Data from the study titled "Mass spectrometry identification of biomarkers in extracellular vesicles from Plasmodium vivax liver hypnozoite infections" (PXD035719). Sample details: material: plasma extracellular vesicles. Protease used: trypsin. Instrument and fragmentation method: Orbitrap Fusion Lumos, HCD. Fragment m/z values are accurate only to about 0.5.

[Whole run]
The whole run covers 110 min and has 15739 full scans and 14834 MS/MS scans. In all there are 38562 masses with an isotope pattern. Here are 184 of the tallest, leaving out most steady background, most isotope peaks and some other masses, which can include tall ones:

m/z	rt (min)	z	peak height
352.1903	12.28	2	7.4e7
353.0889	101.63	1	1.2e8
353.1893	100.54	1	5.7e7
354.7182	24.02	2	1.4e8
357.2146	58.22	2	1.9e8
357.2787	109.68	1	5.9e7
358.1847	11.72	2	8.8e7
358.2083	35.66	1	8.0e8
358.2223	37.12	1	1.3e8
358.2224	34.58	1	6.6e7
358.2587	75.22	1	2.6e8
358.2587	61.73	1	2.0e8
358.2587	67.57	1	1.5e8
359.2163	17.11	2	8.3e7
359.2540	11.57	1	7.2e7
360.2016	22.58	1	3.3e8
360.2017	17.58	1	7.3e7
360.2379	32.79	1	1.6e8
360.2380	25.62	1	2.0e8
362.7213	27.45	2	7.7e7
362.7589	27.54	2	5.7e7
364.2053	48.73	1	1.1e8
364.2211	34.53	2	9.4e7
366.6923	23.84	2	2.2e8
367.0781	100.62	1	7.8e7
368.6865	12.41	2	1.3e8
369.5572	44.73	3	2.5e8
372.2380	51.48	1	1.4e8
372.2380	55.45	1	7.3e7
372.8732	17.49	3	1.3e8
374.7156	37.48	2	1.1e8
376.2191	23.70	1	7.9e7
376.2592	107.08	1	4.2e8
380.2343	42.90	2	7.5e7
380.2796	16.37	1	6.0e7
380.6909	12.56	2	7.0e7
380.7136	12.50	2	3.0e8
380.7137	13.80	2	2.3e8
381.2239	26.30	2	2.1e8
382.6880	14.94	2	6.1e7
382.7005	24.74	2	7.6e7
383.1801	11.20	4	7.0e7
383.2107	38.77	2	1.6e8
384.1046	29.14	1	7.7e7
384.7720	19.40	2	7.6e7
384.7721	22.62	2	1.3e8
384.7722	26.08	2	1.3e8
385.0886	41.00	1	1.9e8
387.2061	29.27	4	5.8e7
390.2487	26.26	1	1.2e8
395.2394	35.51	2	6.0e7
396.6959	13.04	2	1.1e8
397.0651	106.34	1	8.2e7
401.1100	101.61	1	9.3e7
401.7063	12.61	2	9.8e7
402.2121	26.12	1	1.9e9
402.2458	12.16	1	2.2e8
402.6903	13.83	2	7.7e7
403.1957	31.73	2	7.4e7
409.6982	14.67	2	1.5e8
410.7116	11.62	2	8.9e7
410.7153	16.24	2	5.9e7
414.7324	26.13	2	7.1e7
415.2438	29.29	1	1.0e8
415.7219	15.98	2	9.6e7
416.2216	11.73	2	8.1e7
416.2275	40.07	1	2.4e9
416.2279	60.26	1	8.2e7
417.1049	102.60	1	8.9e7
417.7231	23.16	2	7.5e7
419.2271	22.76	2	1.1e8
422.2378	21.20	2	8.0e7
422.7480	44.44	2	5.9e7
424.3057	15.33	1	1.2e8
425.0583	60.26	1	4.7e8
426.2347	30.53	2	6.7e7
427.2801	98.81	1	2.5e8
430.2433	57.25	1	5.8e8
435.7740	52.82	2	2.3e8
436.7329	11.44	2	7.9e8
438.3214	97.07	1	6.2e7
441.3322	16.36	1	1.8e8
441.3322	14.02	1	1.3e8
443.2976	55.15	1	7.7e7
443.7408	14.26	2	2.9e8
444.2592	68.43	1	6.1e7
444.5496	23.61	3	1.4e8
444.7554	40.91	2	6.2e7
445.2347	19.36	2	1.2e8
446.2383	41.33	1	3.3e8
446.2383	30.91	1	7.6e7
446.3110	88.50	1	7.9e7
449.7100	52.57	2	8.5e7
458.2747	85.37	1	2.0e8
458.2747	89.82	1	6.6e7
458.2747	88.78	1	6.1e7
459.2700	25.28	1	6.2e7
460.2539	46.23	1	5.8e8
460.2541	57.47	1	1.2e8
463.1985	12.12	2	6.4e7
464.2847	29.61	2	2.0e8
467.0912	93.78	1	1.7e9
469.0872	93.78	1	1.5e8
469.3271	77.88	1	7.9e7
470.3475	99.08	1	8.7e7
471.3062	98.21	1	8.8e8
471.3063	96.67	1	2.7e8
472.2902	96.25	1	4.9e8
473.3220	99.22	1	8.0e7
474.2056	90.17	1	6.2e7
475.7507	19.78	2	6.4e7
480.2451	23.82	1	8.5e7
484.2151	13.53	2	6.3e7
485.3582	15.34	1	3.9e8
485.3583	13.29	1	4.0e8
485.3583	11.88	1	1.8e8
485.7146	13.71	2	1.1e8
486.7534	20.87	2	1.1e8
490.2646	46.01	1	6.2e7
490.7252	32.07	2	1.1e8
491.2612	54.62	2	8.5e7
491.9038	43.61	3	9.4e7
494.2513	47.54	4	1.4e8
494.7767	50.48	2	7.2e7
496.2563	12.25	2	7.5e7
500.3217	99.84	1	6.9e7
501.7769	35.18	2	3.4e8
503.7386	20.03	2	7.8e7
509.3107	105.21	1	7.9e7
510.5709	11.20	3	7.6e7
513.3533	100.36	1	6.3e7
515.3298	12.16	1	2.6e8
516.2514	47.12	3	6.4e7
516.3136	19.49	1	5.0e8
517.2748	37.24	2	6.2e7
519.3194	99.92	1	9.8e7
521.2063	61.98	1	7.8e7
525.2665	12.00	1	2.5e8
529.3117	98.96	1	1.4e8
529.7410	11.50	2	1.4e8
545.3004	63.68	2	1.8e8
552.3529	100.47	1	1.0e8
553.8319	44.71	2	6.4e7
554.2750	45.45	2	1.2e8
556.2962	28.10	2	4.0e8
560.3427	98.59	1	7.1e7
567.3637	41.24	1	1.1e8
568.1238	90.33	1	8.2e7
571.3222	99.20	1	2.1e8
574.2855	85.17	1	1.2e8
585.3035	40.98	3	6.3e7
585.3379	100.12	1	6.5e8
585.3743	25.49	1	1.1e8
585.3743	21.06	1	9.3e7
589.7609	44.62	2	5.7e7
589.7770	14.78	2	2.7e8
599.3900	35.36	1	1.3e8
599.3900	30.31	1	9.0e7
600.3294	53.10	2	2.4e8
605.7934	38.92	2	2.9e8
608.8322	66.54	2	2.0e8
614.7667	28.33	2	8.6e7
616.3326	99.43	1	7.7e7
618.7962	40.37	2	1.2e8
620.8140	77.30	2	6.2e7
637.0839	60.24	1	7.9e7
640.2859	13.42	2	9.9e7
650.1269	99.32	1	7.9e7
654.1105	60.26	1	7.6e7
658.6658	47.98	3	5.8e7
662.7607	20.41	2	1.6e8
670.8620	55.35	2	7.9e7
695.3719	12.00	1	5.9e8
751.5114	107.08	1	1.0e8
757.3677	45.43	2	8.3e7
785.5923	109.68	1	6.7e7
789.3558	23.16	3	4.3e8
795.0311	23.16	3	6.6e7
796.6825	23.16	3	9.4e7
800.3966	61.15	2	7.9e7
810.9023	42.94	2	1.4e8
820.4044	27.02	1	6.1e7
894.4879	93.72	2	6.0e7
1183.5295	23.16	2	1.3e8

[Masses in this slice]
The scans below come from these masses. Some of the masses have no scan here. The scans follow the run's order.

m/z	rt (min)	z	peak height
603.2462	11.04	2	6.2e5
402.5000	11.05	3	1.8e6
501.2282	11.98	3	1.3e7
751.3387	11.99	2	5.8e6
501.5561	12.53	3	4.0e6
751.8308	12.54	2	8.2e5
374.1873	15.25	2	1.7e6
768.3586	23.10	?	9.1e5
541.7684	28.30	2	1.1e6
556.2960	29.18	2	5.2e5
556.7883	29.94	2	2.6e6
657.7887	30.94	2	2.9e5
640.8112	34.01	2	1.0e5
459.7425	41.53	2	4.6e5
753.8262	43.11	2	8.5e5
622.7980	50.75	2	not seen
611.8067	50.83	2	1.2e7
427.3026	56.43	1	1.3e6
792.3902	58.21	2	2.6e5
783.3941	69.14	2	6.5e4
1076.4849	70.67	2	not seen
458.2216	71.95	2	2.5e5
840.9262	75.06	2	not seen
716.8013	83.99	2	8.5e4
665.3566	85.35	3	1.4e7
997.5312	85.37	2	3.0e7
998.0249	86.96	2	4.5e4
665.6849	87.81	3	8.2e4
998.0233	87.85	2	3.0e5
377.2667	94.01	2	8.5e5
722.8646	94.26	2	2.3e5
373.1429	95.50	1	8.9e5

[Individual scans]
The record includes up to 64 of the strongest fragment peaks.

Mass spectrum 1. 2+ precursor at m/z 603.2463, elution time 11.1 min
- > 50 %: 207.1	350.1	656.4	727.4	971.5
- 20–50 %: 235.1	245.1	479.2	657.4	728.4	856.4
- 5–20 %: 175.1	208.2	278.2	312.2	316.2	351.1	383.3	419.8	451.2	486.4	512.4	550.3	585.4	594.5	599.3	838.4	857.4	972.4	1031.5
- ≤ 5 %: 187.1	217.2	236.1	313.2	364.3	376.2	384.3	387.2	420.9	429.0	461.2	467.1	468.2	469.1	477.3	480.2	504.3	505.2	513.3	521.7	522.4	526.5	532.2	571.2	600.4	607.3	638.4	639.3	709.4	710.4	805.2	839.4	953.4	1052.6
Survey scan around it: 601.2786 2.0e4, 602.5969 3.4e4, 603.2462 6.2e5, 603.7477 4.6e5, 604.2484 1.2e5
Match: M[+31.9898]ADEAGSEAHR
Posterior probability: 90%
Matched peaks:
175.1,y1
312.2,y2
383.3,y3
512.4,y4
599.3,y5
656.4,y6
727.4,y7
364.3,y7++
856.4,y8
971.5,y9
486.4,y9++
521.7,y10++
235.1,b2
350.1,b3
479.2,b4
550.3,b5
607.3,b6
1031.5,b10
638.4,y6-H2O
639.3,y6-NH3
709.4,y7-H2O
710.4,y7-NH3
838.4,y8-H2O
419.8,y8-H2O++
953.4,y9-H2O
217.2,b2-H2O
461.2,b4-H2O
532.2,b5-H2O
805.2,b8-H2O
207.1,a2
451.2,a4
594.5,parent-H2O++
351.1,b3 isotope
384.3,y3 isotope
480.2,b4 isotope
513.3,y4 isotope
600.4,y5 isotope
657.4,y6 isotope
728.4,y7 isotope
857.4,y8 isotope
972.4,y9 isotope

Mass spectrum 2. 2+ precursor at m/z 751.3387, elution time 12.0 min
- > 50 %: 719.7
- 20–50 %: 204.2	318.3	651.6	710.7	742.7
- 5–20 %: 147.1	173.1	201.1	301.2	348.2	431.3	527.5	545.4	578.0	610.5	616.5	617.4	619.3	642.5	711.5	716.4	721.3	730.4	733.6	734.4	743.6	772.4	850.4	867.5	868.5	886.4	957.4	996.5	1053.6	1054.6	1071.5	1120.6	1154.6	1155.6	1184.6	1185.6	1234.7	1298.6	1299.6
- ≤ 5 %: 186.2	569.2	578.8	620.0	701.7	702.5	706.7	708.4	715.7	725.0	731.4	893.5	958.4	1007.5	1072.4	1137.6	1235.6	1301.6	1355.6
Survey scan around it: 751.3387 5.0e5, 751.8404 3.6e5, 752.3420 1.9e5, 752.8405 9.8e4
Match: AEM[+15.9949]TGEHNANLNGK
Posterior probability: 99%
Matched peaks:
147.1,y1
204.2,y2
318.3,y3
431.3,y4
545.4,y5
616.5,y6
730.4,y7
867.5,y8
996.5,y9
1053.6,y10
1154.6,y11
578.0,y11++
1301.6,y12
651.6,y12++
201.1,b2
348.2,b3
772.4,b7
886.4,b8
957.4,b9
1071.5,b10
1184.6,b11
1298.6,b12
1355.6,b13
186.2,y2-H2O
301.2,y3-NH3
850.4,y8-NH3
1137.6,y11-NH3
173.1,a2
742.7,parent-H2O++
731.4,y7 isotope
868.5,y8 isotope
958.4,b9 isotope
1054.6,y10 isotope
1072.4,b10 isotope
1155.6,y11 isotope
1185.6,b11 isotope
1299.6,b12 isotope

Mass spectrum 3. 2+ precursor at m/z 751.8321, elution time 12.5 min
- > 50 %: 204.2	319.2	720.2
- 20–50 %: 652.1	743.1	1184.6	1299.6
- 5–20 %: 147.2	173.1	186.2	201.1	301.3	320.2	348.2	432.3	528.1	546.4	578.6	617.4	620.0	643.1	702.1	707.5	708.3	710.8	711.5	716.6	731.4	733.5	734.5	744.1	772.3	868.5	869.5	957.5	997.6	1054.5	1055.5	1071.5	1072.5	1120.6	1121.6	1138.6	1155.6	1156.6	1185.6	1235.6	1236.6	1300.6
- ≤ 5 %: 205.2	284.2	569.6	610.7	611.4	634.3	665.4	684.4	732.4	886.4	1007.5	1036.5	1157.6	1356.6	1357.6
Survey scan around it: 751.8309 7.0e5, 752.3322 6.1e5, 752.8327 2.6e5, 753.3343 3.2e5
Relative to scan 2, the neutral mass is about 0.99 Da heavier. Recurring here: that scan's b7, b8, b9, b10, b11, y1, y2 and y12++.
Match: AEM[+15.9949]TGEHNANLN[+0.9840]GK
Posterior probability: 99%
Matched peaks:
147.2,y1
204.2,y2
319.2,y3
432.3,y4
546.4,y5
617.4,y6
731.4,y7
868.5,y8
997.6,y9
1054.5,y10
1155.6,y11
578.6,y11++
652.1,y12++
716.6,y13++
201.1,b2
348.2,b3
772.3,b7
886.4,b8
957.5,b9
1071.5,b10
1184.6,b11
1299.6,b12
1356.6,b13
186.2,y2-H2O
301.3,y3-H2O
1036.5,y10-H2O
1138.6,y11-NH3
173.1,a2
743.1,parent-H2O++
732.4,y7 isotope
1055.5,y10 isotope
1072.5,b10 isotope
1156.6,y11 isotope
1185.6,b11 isotope
1300.6,b12 isotope
1357.6,b13 isotope

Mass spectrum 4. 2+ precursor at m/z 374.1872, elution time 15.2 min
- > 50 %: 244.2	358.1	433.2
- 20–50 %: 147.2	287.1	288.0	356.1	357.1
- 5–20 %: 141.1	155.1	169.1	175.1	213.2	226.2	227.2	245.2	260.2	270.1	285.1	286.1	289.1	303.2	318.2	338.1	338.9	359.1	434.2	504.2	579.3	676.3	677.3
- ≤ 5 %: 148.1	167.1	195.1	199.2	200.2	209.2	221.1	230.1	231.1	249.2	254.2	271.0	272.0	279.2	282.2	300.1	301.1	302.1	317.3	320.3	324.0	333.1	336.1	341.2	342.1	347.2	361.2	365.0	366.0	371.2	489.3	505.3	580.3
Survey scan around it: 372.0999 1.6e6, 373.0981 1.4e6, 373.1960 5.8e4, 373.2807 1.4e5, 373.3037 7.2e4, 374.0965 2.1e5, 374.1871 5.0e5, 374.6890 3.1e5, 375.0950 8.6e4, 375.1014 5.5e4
Match: APGYDPK
Posterior probability: 98%
Matched peaks:
147.2,y1
244.2,y2
579.3,y5
676.3,y6
338.9,y6++
169.1,b2
504.2,b5
341.2,y3-H2O
371.2,b4-H2O
141.1,a2
226.2,b3 or y2-H2O
580.3,y5 isotope
677.3,y6 isotope

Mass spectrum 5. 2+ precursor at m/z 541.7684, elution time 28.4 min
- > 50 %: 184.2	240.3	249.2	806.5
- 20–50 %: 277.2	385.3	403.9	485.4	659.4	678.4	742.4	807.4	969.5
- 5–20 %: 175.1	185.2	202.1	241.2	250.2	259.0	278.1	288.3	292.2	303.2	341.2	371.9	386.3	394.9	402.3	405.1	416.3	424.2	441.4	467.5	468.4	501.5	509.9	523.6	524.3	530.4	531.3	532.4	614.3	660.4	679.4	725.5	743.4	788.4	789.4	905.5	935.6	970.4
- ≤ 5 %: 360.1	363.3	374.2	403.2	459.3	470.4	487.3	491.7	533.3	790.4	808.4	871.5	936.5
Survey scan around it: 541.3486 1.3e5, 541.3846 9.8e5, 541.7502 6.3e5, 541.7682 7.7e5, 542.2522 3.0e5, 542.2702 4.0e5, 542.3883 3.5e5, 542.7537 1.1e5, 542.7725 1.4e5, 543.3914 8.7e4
Match: IYQM[+15.9949]DIQR
Posterior probability: 99%
Matched peaks:
175.1,y1
303.2,y2
416.3,y3
531.3,y4
678.4,y5
806.5,y6
403.9,y6++
969.5,y7
485.4,y7++
277.2,b2
788.4,y6-H2O
789.4,y6-NH3
394.9,y6-H2O++
249.2,a2
532.4,y4 isotope
679.4,y5 isotope
790.4,y6-NH3 isotope
807.4,y6 isotope
970.4,y7 isotope

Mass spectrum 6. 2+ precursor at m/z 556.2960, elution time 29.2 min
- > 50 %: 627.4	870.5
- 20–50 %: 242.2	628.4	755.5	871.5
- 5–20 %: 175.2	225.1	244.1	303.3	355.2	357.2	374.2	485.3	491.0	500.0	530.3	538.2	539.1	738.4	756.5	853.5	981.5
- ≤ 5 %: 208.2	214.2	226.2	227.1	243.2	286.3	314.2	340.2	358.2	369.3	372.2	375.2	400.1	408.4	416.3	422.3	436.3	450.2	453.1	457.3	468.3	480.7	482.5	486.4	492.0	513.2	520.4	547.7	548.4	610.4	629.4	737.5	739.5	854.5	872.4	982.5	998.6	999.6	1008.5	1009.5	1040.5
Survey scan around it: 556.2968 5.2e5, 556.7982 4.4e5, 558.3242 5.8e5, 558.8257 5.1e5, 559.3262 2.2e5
Match: LQDQPNIQR
Posterior probability: 99%
Matched peaks:
175.2,y1
303.3,y2
416.3,y3
530.3,y4
627.4,y5
314.2,y5++
755.5,y6
870.5,y7
998.6,y8
242.2,b2
357.2,b3
485.3,b4
610.4,y5-NH3
738.4,y6-NH3
853.5,y7-NH3
981.5,y8-NH3
491.0,y8-H2O++
225.1,b2-NH3
340.2,b3-NH3
468.3,b4-NH3
214.2,a2
457.3,a4
358.2,b3 isotope
486.4,b4 isotope
628.4,y5 isotope
739.5,y6-NH3 isotope
756.5,y6 isotope
854.5,y7-NH3 isotope
871.5,y7 isotope
982.5,y8-NH3 isotope
999.6,y8 isotope

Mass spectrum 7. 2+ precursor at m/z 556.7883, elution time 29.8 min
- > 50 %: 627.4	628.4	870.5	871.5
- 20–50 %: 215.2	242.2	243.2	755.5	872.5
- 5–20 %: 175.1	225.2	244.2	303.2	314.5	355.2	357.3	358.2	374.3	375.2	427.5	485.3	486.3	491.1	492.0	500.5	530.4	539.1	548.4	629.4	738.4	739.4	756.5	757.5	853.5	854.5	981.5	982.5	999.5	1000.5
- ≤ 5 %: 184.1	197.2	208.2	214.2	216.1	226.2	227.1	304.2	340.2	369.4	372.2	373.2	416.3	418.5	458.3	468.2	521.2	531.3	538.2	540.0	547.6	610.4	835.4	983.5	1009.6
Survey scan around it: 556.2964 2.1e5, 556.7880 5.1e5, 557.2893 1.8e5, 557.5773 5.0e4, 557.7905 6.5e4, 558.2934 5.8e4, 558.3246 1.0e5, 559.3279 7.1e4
Relative to scan 6, the neutral mass is about 0.98 Da heavier. Shared peaks include that scan's b2, b3, b4, y1, y2 and y3.
Match: LQDQPN[+0.9840]IQR
Posterior probability: 50%
Competing matches: LQDQ[+0.9840]PNIQR [40%]; LQDQPNIQ[+0.9840]R [5%]
The fragments leave the site open.
Matched peaks (first sequence):
175.1,y1
303.2,y2
416.3,y3
628.4,y5
756.5,y6
871.5,y7
999.5,y8
242.2,b2
357.3,b3
485.3,b4
610.4,y5-H2O
738.4,y6-H2O
853.5,y7-H2O
981.5,y8-H2O
982.5,y8-NH3
225.2,b2-NH3
340.2,b3-NH3
468.2,b4-NH3
214.2,a2
629.4,y5 isotope
757.5,y6 isotope
872.5,y7 isotope
983.5,y8-NH3 isotope
1000.5,y8 isotope

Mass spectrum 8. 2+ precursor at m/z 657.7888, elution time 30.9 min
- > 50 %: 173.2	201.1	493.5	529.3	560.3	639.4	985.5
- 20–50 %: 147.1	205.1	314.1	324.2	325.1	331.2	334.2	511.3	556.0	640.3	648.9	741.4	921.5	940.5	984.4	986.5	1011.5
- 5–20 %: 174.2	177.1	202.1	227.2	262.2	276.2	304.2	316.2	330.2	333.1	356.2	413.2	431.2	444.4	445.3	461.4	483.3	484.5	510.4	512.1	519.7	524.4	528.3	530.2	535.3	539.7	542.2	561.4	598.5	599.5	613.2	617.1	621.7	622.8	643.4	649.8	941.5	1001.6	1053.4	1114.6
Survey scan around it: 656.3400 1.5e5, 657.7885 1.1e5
Match: TVEPM[+31.9898]GEMFNK
Posterior probability: 60%
Competing matches: TVEPMGEM[+31.9898]FNK [20%]; anything else [20%]
The fragments leave the site open.
Matched peaks (first sequence):
147.1,y1
985.5,y8
493.5,y8++
1114.6,y9
201.1,b2
330.2,b3
173.2,a2
648.9,parent-H2O++
986.5,y8 isotope

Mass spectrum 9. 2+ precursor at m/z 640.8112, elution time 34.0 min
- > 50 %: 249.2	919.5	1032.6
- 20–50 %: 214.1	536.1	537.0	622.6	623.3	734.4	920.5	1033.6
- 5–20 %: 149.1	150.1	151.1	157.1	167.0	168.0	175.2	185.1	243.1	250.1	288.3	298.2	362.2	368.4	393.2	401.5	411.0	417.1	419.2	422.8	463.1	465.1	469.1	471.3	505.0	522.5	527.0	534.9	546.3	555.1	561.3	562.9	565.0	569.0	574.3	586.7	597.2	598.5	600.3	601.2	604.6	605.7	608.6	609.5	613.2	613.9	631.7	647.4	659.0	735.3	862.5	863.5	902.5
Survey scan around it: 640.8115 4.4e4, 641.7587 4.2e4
Match: TM[+15.9949]LGQSTEEIR
Posterior probability: 99%
Matched peaks:
175.2,y1
288.3,y2
417.1,y3
546.3,y4
647.4,y5
734.4,y6
862.5,y7
919.5,y8
1032.6,y9
249.2,b2
362.2,b3
419.2,b4
157.1,y1-H2O
422.8,y7-H2O++
902.5,y8-NH3
631.7,parent-H2O++
863.5,y7 isotope
920.5,y8 isotope
1033.6,y9 isotope

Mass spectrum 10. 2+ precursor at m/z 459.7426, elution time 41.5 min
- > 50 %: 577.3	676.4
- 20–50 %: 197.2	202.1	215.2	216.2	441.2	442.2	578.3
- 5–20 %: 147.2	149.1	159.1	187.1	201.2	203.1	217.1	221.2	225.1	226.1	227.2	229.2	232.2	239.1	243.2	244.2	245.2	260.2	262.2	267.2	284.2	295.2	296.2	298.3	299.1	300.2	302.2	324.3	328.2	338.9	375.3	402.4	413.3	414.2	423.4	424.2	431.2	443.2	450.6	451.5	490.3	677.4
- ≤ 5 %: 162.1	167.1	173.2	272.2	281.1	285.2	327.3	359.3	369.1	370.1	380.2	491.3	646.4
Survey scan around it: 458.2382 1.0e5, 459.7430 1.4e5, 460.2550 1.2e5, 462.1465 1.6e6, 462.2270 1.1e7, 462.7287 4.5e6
Match: ELVSDLDK
Posterior probability: 99%
Matched peaks:
147.2,y1
262.2,y2
375.3,y3
490.3,y4
577.3,y5
676.4,y6
338.9,y6++
243.2,b2
225.1,b2-H2O
324.3,b3-H2O
215.2,a2
491.3,y4 isotope
578.3,y5 isotope
677.4,y6 isotope

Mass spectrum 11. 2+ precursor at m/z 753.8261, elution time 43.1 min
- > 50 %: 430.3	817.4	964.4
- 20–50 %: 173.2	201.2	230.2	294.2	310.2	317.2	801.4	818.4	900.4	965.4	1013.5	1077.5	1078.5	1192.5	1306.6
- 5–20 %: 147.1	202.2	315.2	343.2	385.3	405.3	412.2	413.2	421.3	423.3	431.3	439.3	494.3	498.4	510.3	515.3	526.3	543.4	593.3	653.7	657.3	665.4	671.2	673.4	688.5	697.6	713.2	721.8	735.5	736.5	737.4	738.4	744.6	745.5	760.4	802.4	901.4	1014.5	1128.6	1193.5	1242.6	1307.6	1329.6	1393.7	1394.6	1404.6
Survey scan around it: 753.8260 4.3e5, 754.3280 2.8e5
Match: LSNDLM[+31.9898]GSYAEM[+15.9949]K
Posterior probability: 90%
Matched peaks:
147.1,y1
294.2,y2
423.3,y3
494.3,y4
657.3,y5
801.4,y7
964.4,y8
1077.5,y9
1192.5,y10
1306.6,y11
1393.7,y12
697.6,y12++
201.2,b2
315.2,b3
430.3,b4
543.4,b5
1013.5,b9
405.3,y3-H2O
412.2,b4-H2O
413.2,b4-NH3
526.3,b5-NH3
173.2,a2
515.3,a5
735.5,a7
431.3,b4 isotope
802.4,y7 isotope
965.4,y8 isotope
1014.5,b9 isotope
1078.5,y9 isotope
1193.5,y10 isotope
1307.6,y11 isotope
1394.6,y12 isotope

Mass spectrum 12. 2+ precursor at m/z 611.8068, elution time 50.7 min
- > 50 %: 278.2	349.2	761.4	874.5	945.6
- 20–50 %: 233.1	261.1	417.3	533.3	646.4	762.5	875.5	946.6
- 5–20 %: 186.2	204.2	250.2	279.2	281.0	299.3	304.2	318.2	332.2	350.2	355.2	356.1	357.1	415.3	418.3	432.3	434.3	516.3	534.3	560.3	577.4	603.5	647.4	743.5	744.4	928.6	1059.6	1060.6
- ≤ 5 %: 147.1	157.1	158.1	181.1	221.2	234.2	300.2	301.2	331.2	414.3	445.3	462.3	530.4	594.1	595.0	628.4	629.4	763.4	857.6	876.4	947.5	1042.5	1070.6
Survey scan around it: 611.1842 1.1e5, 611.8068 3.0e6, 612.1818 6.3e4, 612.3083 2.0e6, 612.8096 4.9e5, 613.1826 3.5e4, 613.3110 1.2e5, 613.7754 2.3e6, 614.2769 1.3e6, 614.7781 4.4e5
Match: YNALDLTNNGK
Posterior probability: 99%
Matched peaks:
147.1,y1
204.2,y2
318.2,y3
432.3,y4
533.3,y5
646.4,y6
761.4,y7
874.5,y8
945.6,y9
1059.6,y10
530.4,y10++
278.2,b2
349.2,b3
462.3,b4
577.4,b5
186.2,y2-H2O
414.3,y4-H2O
415.3,y4-NH3
516.3,y5-NH3
628.4,y6-H2O
629.4,y6-NH3
743.5,y7-H2O
744.4,y7-NH3
857.6,y8-NH3
928.6,y9-NH3
1042.5,y10-NH3
261.1,b2-NH3
331.2,b3-H2O
332.2,b3-NH3
445.3,b4-NH3
560.3,b5-NH3
250.2,a2
434.3,a4
350.2,b3 isotope
534.3,y5 isotope
647.4,y6 isotope
762.5,y7 isotope
875.5,y8 isotope
946.6,y9 isotope
1060.6,y10 isotope

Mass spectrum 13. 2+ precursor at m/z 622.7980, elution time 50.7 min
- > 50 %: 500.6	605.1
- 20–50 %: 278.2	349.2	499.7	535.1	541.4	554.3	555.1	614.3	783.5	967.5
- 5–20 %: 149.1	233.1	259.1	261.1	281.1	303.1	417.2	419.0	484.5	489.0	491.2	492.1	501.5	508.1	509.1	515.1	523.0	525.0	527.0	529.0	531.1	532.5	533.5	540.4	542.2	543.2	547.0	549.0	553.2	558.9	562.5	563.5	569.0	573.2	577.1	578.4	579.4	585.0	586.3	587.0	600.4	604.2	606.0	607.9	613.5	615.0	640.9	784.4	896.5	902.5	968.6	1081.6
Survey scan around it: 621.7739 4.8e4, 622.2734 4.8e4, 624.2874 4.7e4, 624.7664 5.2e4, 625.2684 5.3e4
Relative to scan 12, the neutral mass is about 21.98 Da heavier. Recurring here: scan 12's b2 and b3. Shifted by that mass, divided by the ion's charge: that scan's y7 to 783.5, y8 to 896.5, y9 to 967.5, y10 to 1081.6, y10++ to 541.4.
Match: YNALDLTNNGK with a sodium ion in place of a proton (+21.982 Da); the site is not settled
Posterior probability: 90%
Matched peaks:
783.5,y7
896.5,y8
967.5,y9
484.5,y9++
1081.6,y10
541.4,y10++
278.2,b2
349.2,b3
261.1,b2-NH3
784.4,y7 isotope
968.6,y9 isotope

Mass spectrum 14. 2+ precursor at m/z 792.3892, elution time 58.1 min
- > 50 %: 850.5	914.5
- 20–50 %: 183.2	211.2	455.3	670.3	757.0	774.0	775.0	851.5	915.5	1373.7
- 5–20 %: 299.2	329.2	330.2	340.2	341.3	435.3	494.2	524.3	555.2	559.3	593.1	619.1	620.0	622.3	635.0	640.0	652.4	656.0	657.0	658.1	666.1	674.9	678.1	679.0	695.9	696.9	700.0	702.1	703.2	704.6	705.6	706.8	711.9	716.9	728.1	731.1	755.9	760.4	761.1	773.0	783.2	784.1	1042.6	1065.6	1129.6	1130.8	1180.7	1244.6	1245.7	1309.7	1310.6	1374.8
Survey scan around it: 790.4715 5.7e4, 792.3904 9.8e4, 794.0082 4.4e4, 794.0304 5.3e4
Match: PLEDSQPLEM[+15.9949]VGPR
Posterior probability: 80%
Competing matches: PLEDSQP[+15.9949]LEMVGPR [20%]
The fragments leave the site open.
Matched peaks (first sequence):
329.2,y3
914.5,y8
1042.6,y9
1129.6,y10
1244.6,y11
1373.7,y12
211.2,b2
340.2,b3
455.3,b4
670.3,b6
524.3,b5-H2O
652.4,b6-H2O
183.2,a2
915.5,y8 isotope
1130.8,y10 isotope
1245.7,y11 isotope
1374.8,y12 isotope

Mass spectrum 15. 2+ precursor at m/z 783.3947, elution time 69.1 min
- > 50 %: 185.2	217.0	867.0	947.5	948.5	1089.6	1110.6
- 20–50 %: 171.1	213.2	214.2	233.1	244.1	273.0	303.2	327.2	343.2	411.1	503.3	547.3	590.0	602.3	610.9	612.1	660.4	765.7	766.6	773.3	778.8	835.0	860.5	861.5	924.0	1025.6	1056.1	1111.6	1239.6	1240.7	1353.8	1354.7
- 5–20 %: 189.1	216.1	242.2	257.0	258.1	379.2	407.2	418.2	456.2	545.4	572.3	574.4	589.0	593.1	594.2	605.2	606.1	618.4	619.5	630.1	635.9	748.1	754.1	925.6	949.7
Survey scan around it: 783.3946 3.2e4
Match: VINEYSSILEDQR
Posterior probability: 99%
Matched peaks:
303.2,y2
418.2,y3
547.3,y4
660.4,y5
860.5,y7
947.5,y8
1110.6,y9
1239.6,y10
1353.8,y11
213.2,b2
327.2,b3
456.2,b4
619.5,b5
602.3,b5-NH3
185.2,a2
948.5,y8 isotope
1111.6,y9 isotope
1354.7,y11 isotope

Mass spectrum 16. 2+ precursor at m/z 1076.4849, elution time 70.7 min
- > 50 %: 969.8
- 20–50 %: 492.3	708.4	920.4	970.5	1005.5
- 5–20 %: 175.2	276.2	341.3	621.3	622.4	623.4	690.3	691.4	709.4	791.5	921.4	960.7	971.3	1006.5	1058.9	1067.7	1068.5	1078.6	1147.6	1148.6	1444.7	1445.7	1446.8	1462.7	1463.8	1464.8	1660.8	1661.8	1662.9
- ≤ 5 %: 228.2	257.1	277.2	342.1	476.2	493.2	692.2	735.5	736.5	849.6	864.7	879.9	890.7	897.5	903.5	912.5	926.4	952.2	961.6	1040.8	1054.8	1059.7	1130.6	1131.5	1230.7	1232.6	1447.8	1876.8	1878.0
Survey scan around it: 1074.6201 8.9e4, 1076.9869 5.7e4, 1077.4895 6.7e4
Match: VDVPAADLSDQVPDTDSETR, carrying a sodium ion in place of a proton (+21.982 Da) at an undetermined site
Posterior probability: 40%
Competing matches: anything else [60%]
Matched peaks:
175.2,y1
276.2,y2
492.3,y4
708.4,y6
920.4,y8
1147.6,y10
1462.7,y13
969.8,y18++
690.3,b7
1005.5,b10
1232.6,b12
1444.7,b14
1660.8,b16
1876.8,b18
903.5,y8-NH3
1130.6,y10-NH3
1445.7,y13-NH3
791.5,y14-H2O++
960.7,y18-H2O++
1067.7,parent-H2O++
493.2,y4 isotope
709.4,y6 isotope
921.4,y8 isotope
1006.5,b10 isotope
1131.5,y10-NH3 isotope
1148.6,y10 isotope
1446.8,y13-NH3 isotope
1463.8,y13 isotope
1661.8,b16 isotope

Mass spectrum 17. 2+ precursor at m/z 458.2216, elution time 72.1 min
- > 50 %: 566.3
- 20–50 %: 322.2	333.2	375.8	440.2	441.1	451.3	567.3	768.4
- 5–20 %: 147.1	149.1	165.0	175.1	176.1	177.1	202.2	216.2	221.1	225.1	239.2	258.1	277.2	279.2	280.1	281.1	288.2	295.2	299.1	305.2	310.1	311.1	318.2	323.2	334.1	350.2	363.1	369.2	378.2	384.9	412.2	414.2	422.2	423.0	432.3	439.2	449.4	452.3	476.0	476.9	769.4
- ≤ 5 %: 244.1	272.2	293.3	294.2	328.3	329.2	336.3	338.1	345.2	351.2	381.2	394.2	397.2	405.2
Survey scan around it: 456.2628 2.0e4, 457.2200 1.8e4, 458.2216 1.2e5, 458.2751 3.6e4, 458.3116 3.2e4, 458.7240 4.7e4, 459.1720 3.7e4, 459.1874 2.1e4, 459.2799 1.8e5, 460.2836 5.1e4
Match: no reliable match

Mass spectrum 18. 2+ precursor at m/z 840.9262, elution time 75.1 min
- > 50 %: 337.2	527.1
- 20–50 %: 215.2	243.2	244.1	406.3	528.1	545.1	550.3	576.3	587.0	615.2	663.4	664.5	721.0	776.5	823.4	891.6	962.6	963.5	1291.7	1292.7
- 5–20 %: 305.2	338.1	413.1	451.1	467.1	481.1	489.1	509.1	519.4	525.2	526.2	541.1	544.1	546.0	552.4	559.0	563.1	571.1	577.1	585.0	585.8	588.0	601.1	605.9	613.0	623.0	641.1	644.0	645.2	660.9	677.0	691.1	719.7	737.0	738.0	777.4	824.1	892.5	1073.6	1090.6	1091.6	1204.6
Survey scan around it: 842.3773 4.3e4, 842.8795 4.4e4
Match: EIFSNQADLSGITGTK
Posterior probability: 99%
Matched peaks:
305.2,y3
406.3,y4
519.4,y5
576.3,y6
663.4,y7
776.5,y8
891.6,y9
962.6,y10
1090.6,y11
1204.6,y12
1291.7,y13
243.2,b2
1073.6,y11-NH3
215.2,a2
777.4,y8 isotope
892.5,y9 isotope
963.5,y10 isotope
1292.7,y13 isotope

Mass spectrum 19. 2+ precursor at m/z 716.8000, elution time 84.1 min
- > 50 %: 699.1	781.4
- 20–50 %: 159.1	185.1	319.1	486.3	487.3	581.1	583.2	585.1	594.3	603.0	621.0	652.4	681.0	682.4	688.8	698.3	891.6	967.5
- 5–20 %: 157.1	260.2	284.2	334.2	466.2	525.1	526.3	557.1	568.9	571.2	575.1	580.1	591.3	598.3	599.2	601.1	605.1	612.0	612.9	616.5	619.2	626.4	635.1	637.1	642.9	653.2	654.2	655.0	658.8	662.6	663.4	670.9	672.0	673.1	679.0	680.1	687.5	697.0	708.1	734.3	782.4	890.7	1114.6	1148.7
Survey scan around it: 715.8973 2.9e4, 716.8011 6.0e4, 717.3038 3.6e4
Match: HGTDDGVVWM[+15.9949]NW
Posterior probability: 98%
Matched peaks:
319.1,y2
466.2,y3
652.4,y4
526.3,b5
583.2,b6
682.4,b7
781.4,b8
967.5,b9
1114.6,b10
734.3,y5-NH3
708.1,parent-H2O++
159.1,immonium W
782.4,b8 isotope

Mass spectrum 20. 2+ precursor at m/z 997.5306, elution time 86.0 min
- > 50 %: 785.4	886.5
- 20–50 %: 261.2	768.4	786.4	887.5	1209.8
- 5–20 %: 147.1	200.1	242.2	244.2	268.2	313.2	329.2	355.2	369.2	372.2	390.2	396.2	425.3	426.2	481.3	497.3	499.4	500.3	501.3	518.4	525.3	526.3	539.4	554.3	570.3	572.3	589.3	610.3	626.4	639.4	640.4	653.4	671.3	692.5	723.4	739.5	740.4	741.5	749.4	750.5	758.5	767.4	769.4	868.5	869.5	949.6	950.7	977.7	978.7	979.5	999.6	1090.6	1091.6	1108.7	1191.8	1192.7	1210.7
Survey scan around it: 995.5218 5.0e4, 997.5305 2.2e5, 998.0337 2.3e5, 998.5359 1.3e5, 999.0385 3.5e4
Match: IQASVATNPIITPVAQENQ
Posterior probability: 99%
Matched peaks:
147.1,y1
261.2,y2
390.2,y3
518.4,y4
589.3,y5
785.4,y7
886.5,y8
999.6,y9
1209.8,y11
242.2,b2
313.2,b3
499.4,b5
570.3,b6
1108.7,b11
244.2,y2-NH3
572.3,y5-NH3
868.5,y8-H2O
869.5,y8-NH3
481.3,b5-H2O
653.4,b7-H2O
977.7,b10-H2O
978.7,b10-NH3
1090.6,b11-H2O
1191.8,b12-H2O
372.2,y3-H2O or a4
767.4,y7-H2O or b8-H2O
768.4,b8-NH3 or y7-NH3
1192.7,b12-NH3 or y11-NH3
786.4,y7 isotope
887.5,y8 isotope
979.5,b10-NH3 isotope
1210.7,y11 isotope

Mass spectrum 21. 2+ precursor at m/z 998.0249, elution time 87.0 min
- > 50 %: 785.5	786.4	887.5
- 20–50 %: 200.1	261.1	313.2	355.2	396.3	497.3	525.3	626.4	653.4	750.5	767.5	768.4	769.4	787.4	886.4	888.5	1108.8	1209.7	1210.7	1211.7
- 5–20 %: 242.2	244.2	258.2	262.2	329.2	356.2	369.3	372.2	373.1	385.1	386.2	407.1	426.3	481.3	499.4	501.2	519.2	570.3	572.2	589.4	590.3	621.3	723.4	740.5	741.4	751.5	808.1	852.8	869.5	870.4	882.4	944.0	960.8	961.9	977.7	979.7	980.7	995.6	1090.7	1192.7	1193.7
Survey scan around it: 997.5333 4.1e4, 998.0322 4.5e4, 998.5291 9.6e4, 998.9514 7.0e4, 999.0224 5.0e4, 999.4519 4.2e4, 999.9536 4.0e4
Compared with scan 20, this peptide measures about 0.99 Da heavier. Shared peaks include scan 20's b2, b3, b5, b6, b11 and y2.
Match: IQASVATNPIITPVAQ[+0.9840]ENQ
Posterior probability: 70%
Competing matches: IQASVATNPIITPVAQEN[+0.9840]Q [20%]; IQASVATNPIITPVAQENQ[+0.9840] [5%]
The fragments leave the site open.
Matched peaks (first sequence):
261.1,y2
519.2,y4
590.3,y5
786.4,y7
887.5,y8
1210.7,y11
242.2,b2
313.2,b3
499.4,b5
570.3,b6
785.5,b8
882.4,b9
995.6,b10
1108.8,b11
1209.7,b12
244.2,y2-NH3
372.2,y3-H2O
501.2,y4-H2O
572.2,y5-H2O
869.5,y8-H2O
1193.7,y11-NH3
481.3,b5-H2O
653.4,b7-H2O
767.5,b8-H2O
768.4,b8-NH3
977.7,b10-H2O
1090.7,b11-H2O
1192.7,b12-NH3 or y11-H2O
787.4,y7 isotope
888.5,y8 isotope
1211.7,y11 isotope

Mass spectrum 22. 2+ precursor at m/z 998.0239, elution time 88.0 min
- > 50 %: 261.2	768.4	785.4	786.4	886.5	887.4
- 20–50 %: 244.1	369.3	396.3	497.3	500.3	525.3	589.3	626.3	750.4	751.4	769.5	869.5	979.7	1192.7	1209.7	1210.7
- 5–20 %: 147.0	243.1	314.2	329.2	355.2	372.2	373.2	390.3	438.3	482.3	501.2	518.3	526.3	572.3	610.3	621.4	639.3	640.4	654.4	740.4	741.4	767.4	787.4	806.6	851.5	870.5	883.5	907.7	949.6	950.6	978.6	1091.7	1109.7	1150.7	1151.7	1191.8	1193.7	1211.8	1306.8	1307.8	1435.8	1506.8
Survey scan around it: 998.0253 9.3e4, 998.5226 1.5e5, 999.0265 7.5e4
Relative to scan 20, the neutral mass is about 0.99 Da heavier. Recurring here: scan 20's y1, y2, y3, y4, y5, y7, y8 and y11.
Match: IQ[+0.9840]ASVATNPIITPVAQENQ
Posterior probability: 95%
Matched peaks:
147.0,y1
261.2,y2
390.3,y3
518.3,y4
589.3,y5
785.4,y7
886.5,y8
1209.7,y11
314.2,b3
500.3,b5
883.5,b9
1109.7,b11
244.1,y2-NH3
372.2,y3-H2O
572.3,y5-NH3
767.4,y7-H2O
869.5,y8-NH3
482.3,b5-H2O
654.4,b7-H2O
768.4,b8-H2O
978.6,b10-H2O
1091.7,b11-H2O
243.1,b2 or y2-H2O
1192.7,b12-H2O or y11-NH3
769.5,b8-H2O isotope
870.5,y8-NH3 isotope
887.4,y8 isotope

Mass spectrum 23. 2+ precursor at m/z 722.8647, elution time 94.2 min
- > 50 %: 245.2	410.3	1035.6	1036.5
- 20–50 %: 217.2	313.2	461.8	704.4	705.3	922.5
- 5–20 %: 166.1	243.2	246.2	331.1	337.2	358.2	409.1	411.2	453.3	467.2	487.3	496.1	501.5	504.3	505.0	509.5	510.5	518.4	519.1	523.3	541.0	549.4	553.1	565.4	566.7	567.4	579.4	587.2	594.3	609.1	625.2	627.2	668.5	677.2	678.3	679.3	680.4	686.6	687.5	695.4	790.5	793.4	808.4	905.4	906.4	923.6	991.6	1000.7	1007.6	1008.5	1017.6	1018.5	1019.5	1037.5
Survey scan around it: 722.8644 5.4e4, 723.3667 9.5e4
Match: NQDVHTINLPFF
Posterior probability: 99%
Matched peaks:
166.1,y1
313.2,y2
410.3,y3
523.3,y4
243.2,b2
358.2,b3
594.3,b5
695.4,b6
808.4,b7
922.5,b8
461.8,b8++
1035.6,b9
518.4,b9++
678.3,b6-NH3
790.5,b7-H2O
905.4,b8-NH3
1017.6,b9-H2O
1018.5,b9-NH3
1007.6,a9
411.2,y3 isotope
679.3,b6-NH3 isotope
923.6,b8 isotope
1019.5,b9-NH3 isotope
1036.5,b9 isotope

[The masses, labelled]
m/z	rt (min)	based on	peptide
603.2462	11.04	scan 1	M[+31.9898]ADEAGSEAHR
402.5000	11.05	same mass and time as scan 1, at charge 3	M[+31.9898]ADEAGSEAHR
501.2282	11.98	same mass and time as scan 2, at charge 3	AEM[+15.9949]TGEHNANLNGK
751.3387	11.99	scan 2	AEM[+15.9949]TGEHNANLNGK
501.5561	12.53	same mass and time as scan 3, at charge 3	AEM[+15.9949]TGEHNANLN[+0.9840]GK
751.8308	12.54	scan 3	AEM[+15.9949]TGEHNANLN[+0.9840]GK
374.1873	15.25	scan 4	APGYDPK
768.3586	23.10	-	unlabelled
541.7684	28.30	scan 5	IYQM[+15.9949]DIQR
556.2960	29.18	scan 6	LQDQPNIQR
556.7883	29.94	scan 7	LQDQPN[+0.9840]IQR (site uncertain)
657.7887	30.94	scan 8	TVEPM[+31.9898]GEMFNK (uncertain)
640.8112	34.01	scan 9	TM[+15.9949]LGQSTEEIR
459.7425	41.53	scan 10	ELVSDLDK
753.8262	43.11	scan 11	LSNDLM[+31.9898]GSYAEM[+15.9949]K
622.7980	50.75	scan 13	YNALDLTNNGK and a sodium ion in place of a proton (+21.982 Da), position not fixed by the fragments
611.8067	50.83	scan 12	YNALDLTNNGK
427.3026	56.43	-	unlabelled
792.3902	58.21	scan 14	PLEDSQPLEM[+15.9949]VGPR (site uncertain)
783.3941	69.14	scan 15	VINEYSSILEDQR
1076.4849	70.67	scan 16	VDVPAADLSDQVPDTDSETR with a sodium ion in place of a proton (+21.982 Da); the site is not settled (only a guess)
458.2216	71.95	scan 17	unlabelled
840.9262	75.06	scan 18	EIFSNQADLSGITGTK
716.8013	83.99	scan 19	HGTDDGVVWM[+15.9949]NW
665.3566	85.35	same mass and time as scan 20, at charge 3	IQASVATNPIITPVAQENQ
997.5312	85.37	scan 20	IQASVATNPIITPVAQENQ
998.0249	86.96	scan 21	IQASVATNPIITPVAQ[+0.9840]ENQ (site uncertain)
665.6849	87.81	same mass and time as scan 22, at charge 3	IQ[+0.9840]ASVATNPIITPVAQENQ
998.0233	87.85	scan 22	IQ[+0.9840]ASVATNPIITPVAQENQ
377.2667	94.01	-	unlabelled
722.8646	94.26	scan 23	NQDVHTINLPFF
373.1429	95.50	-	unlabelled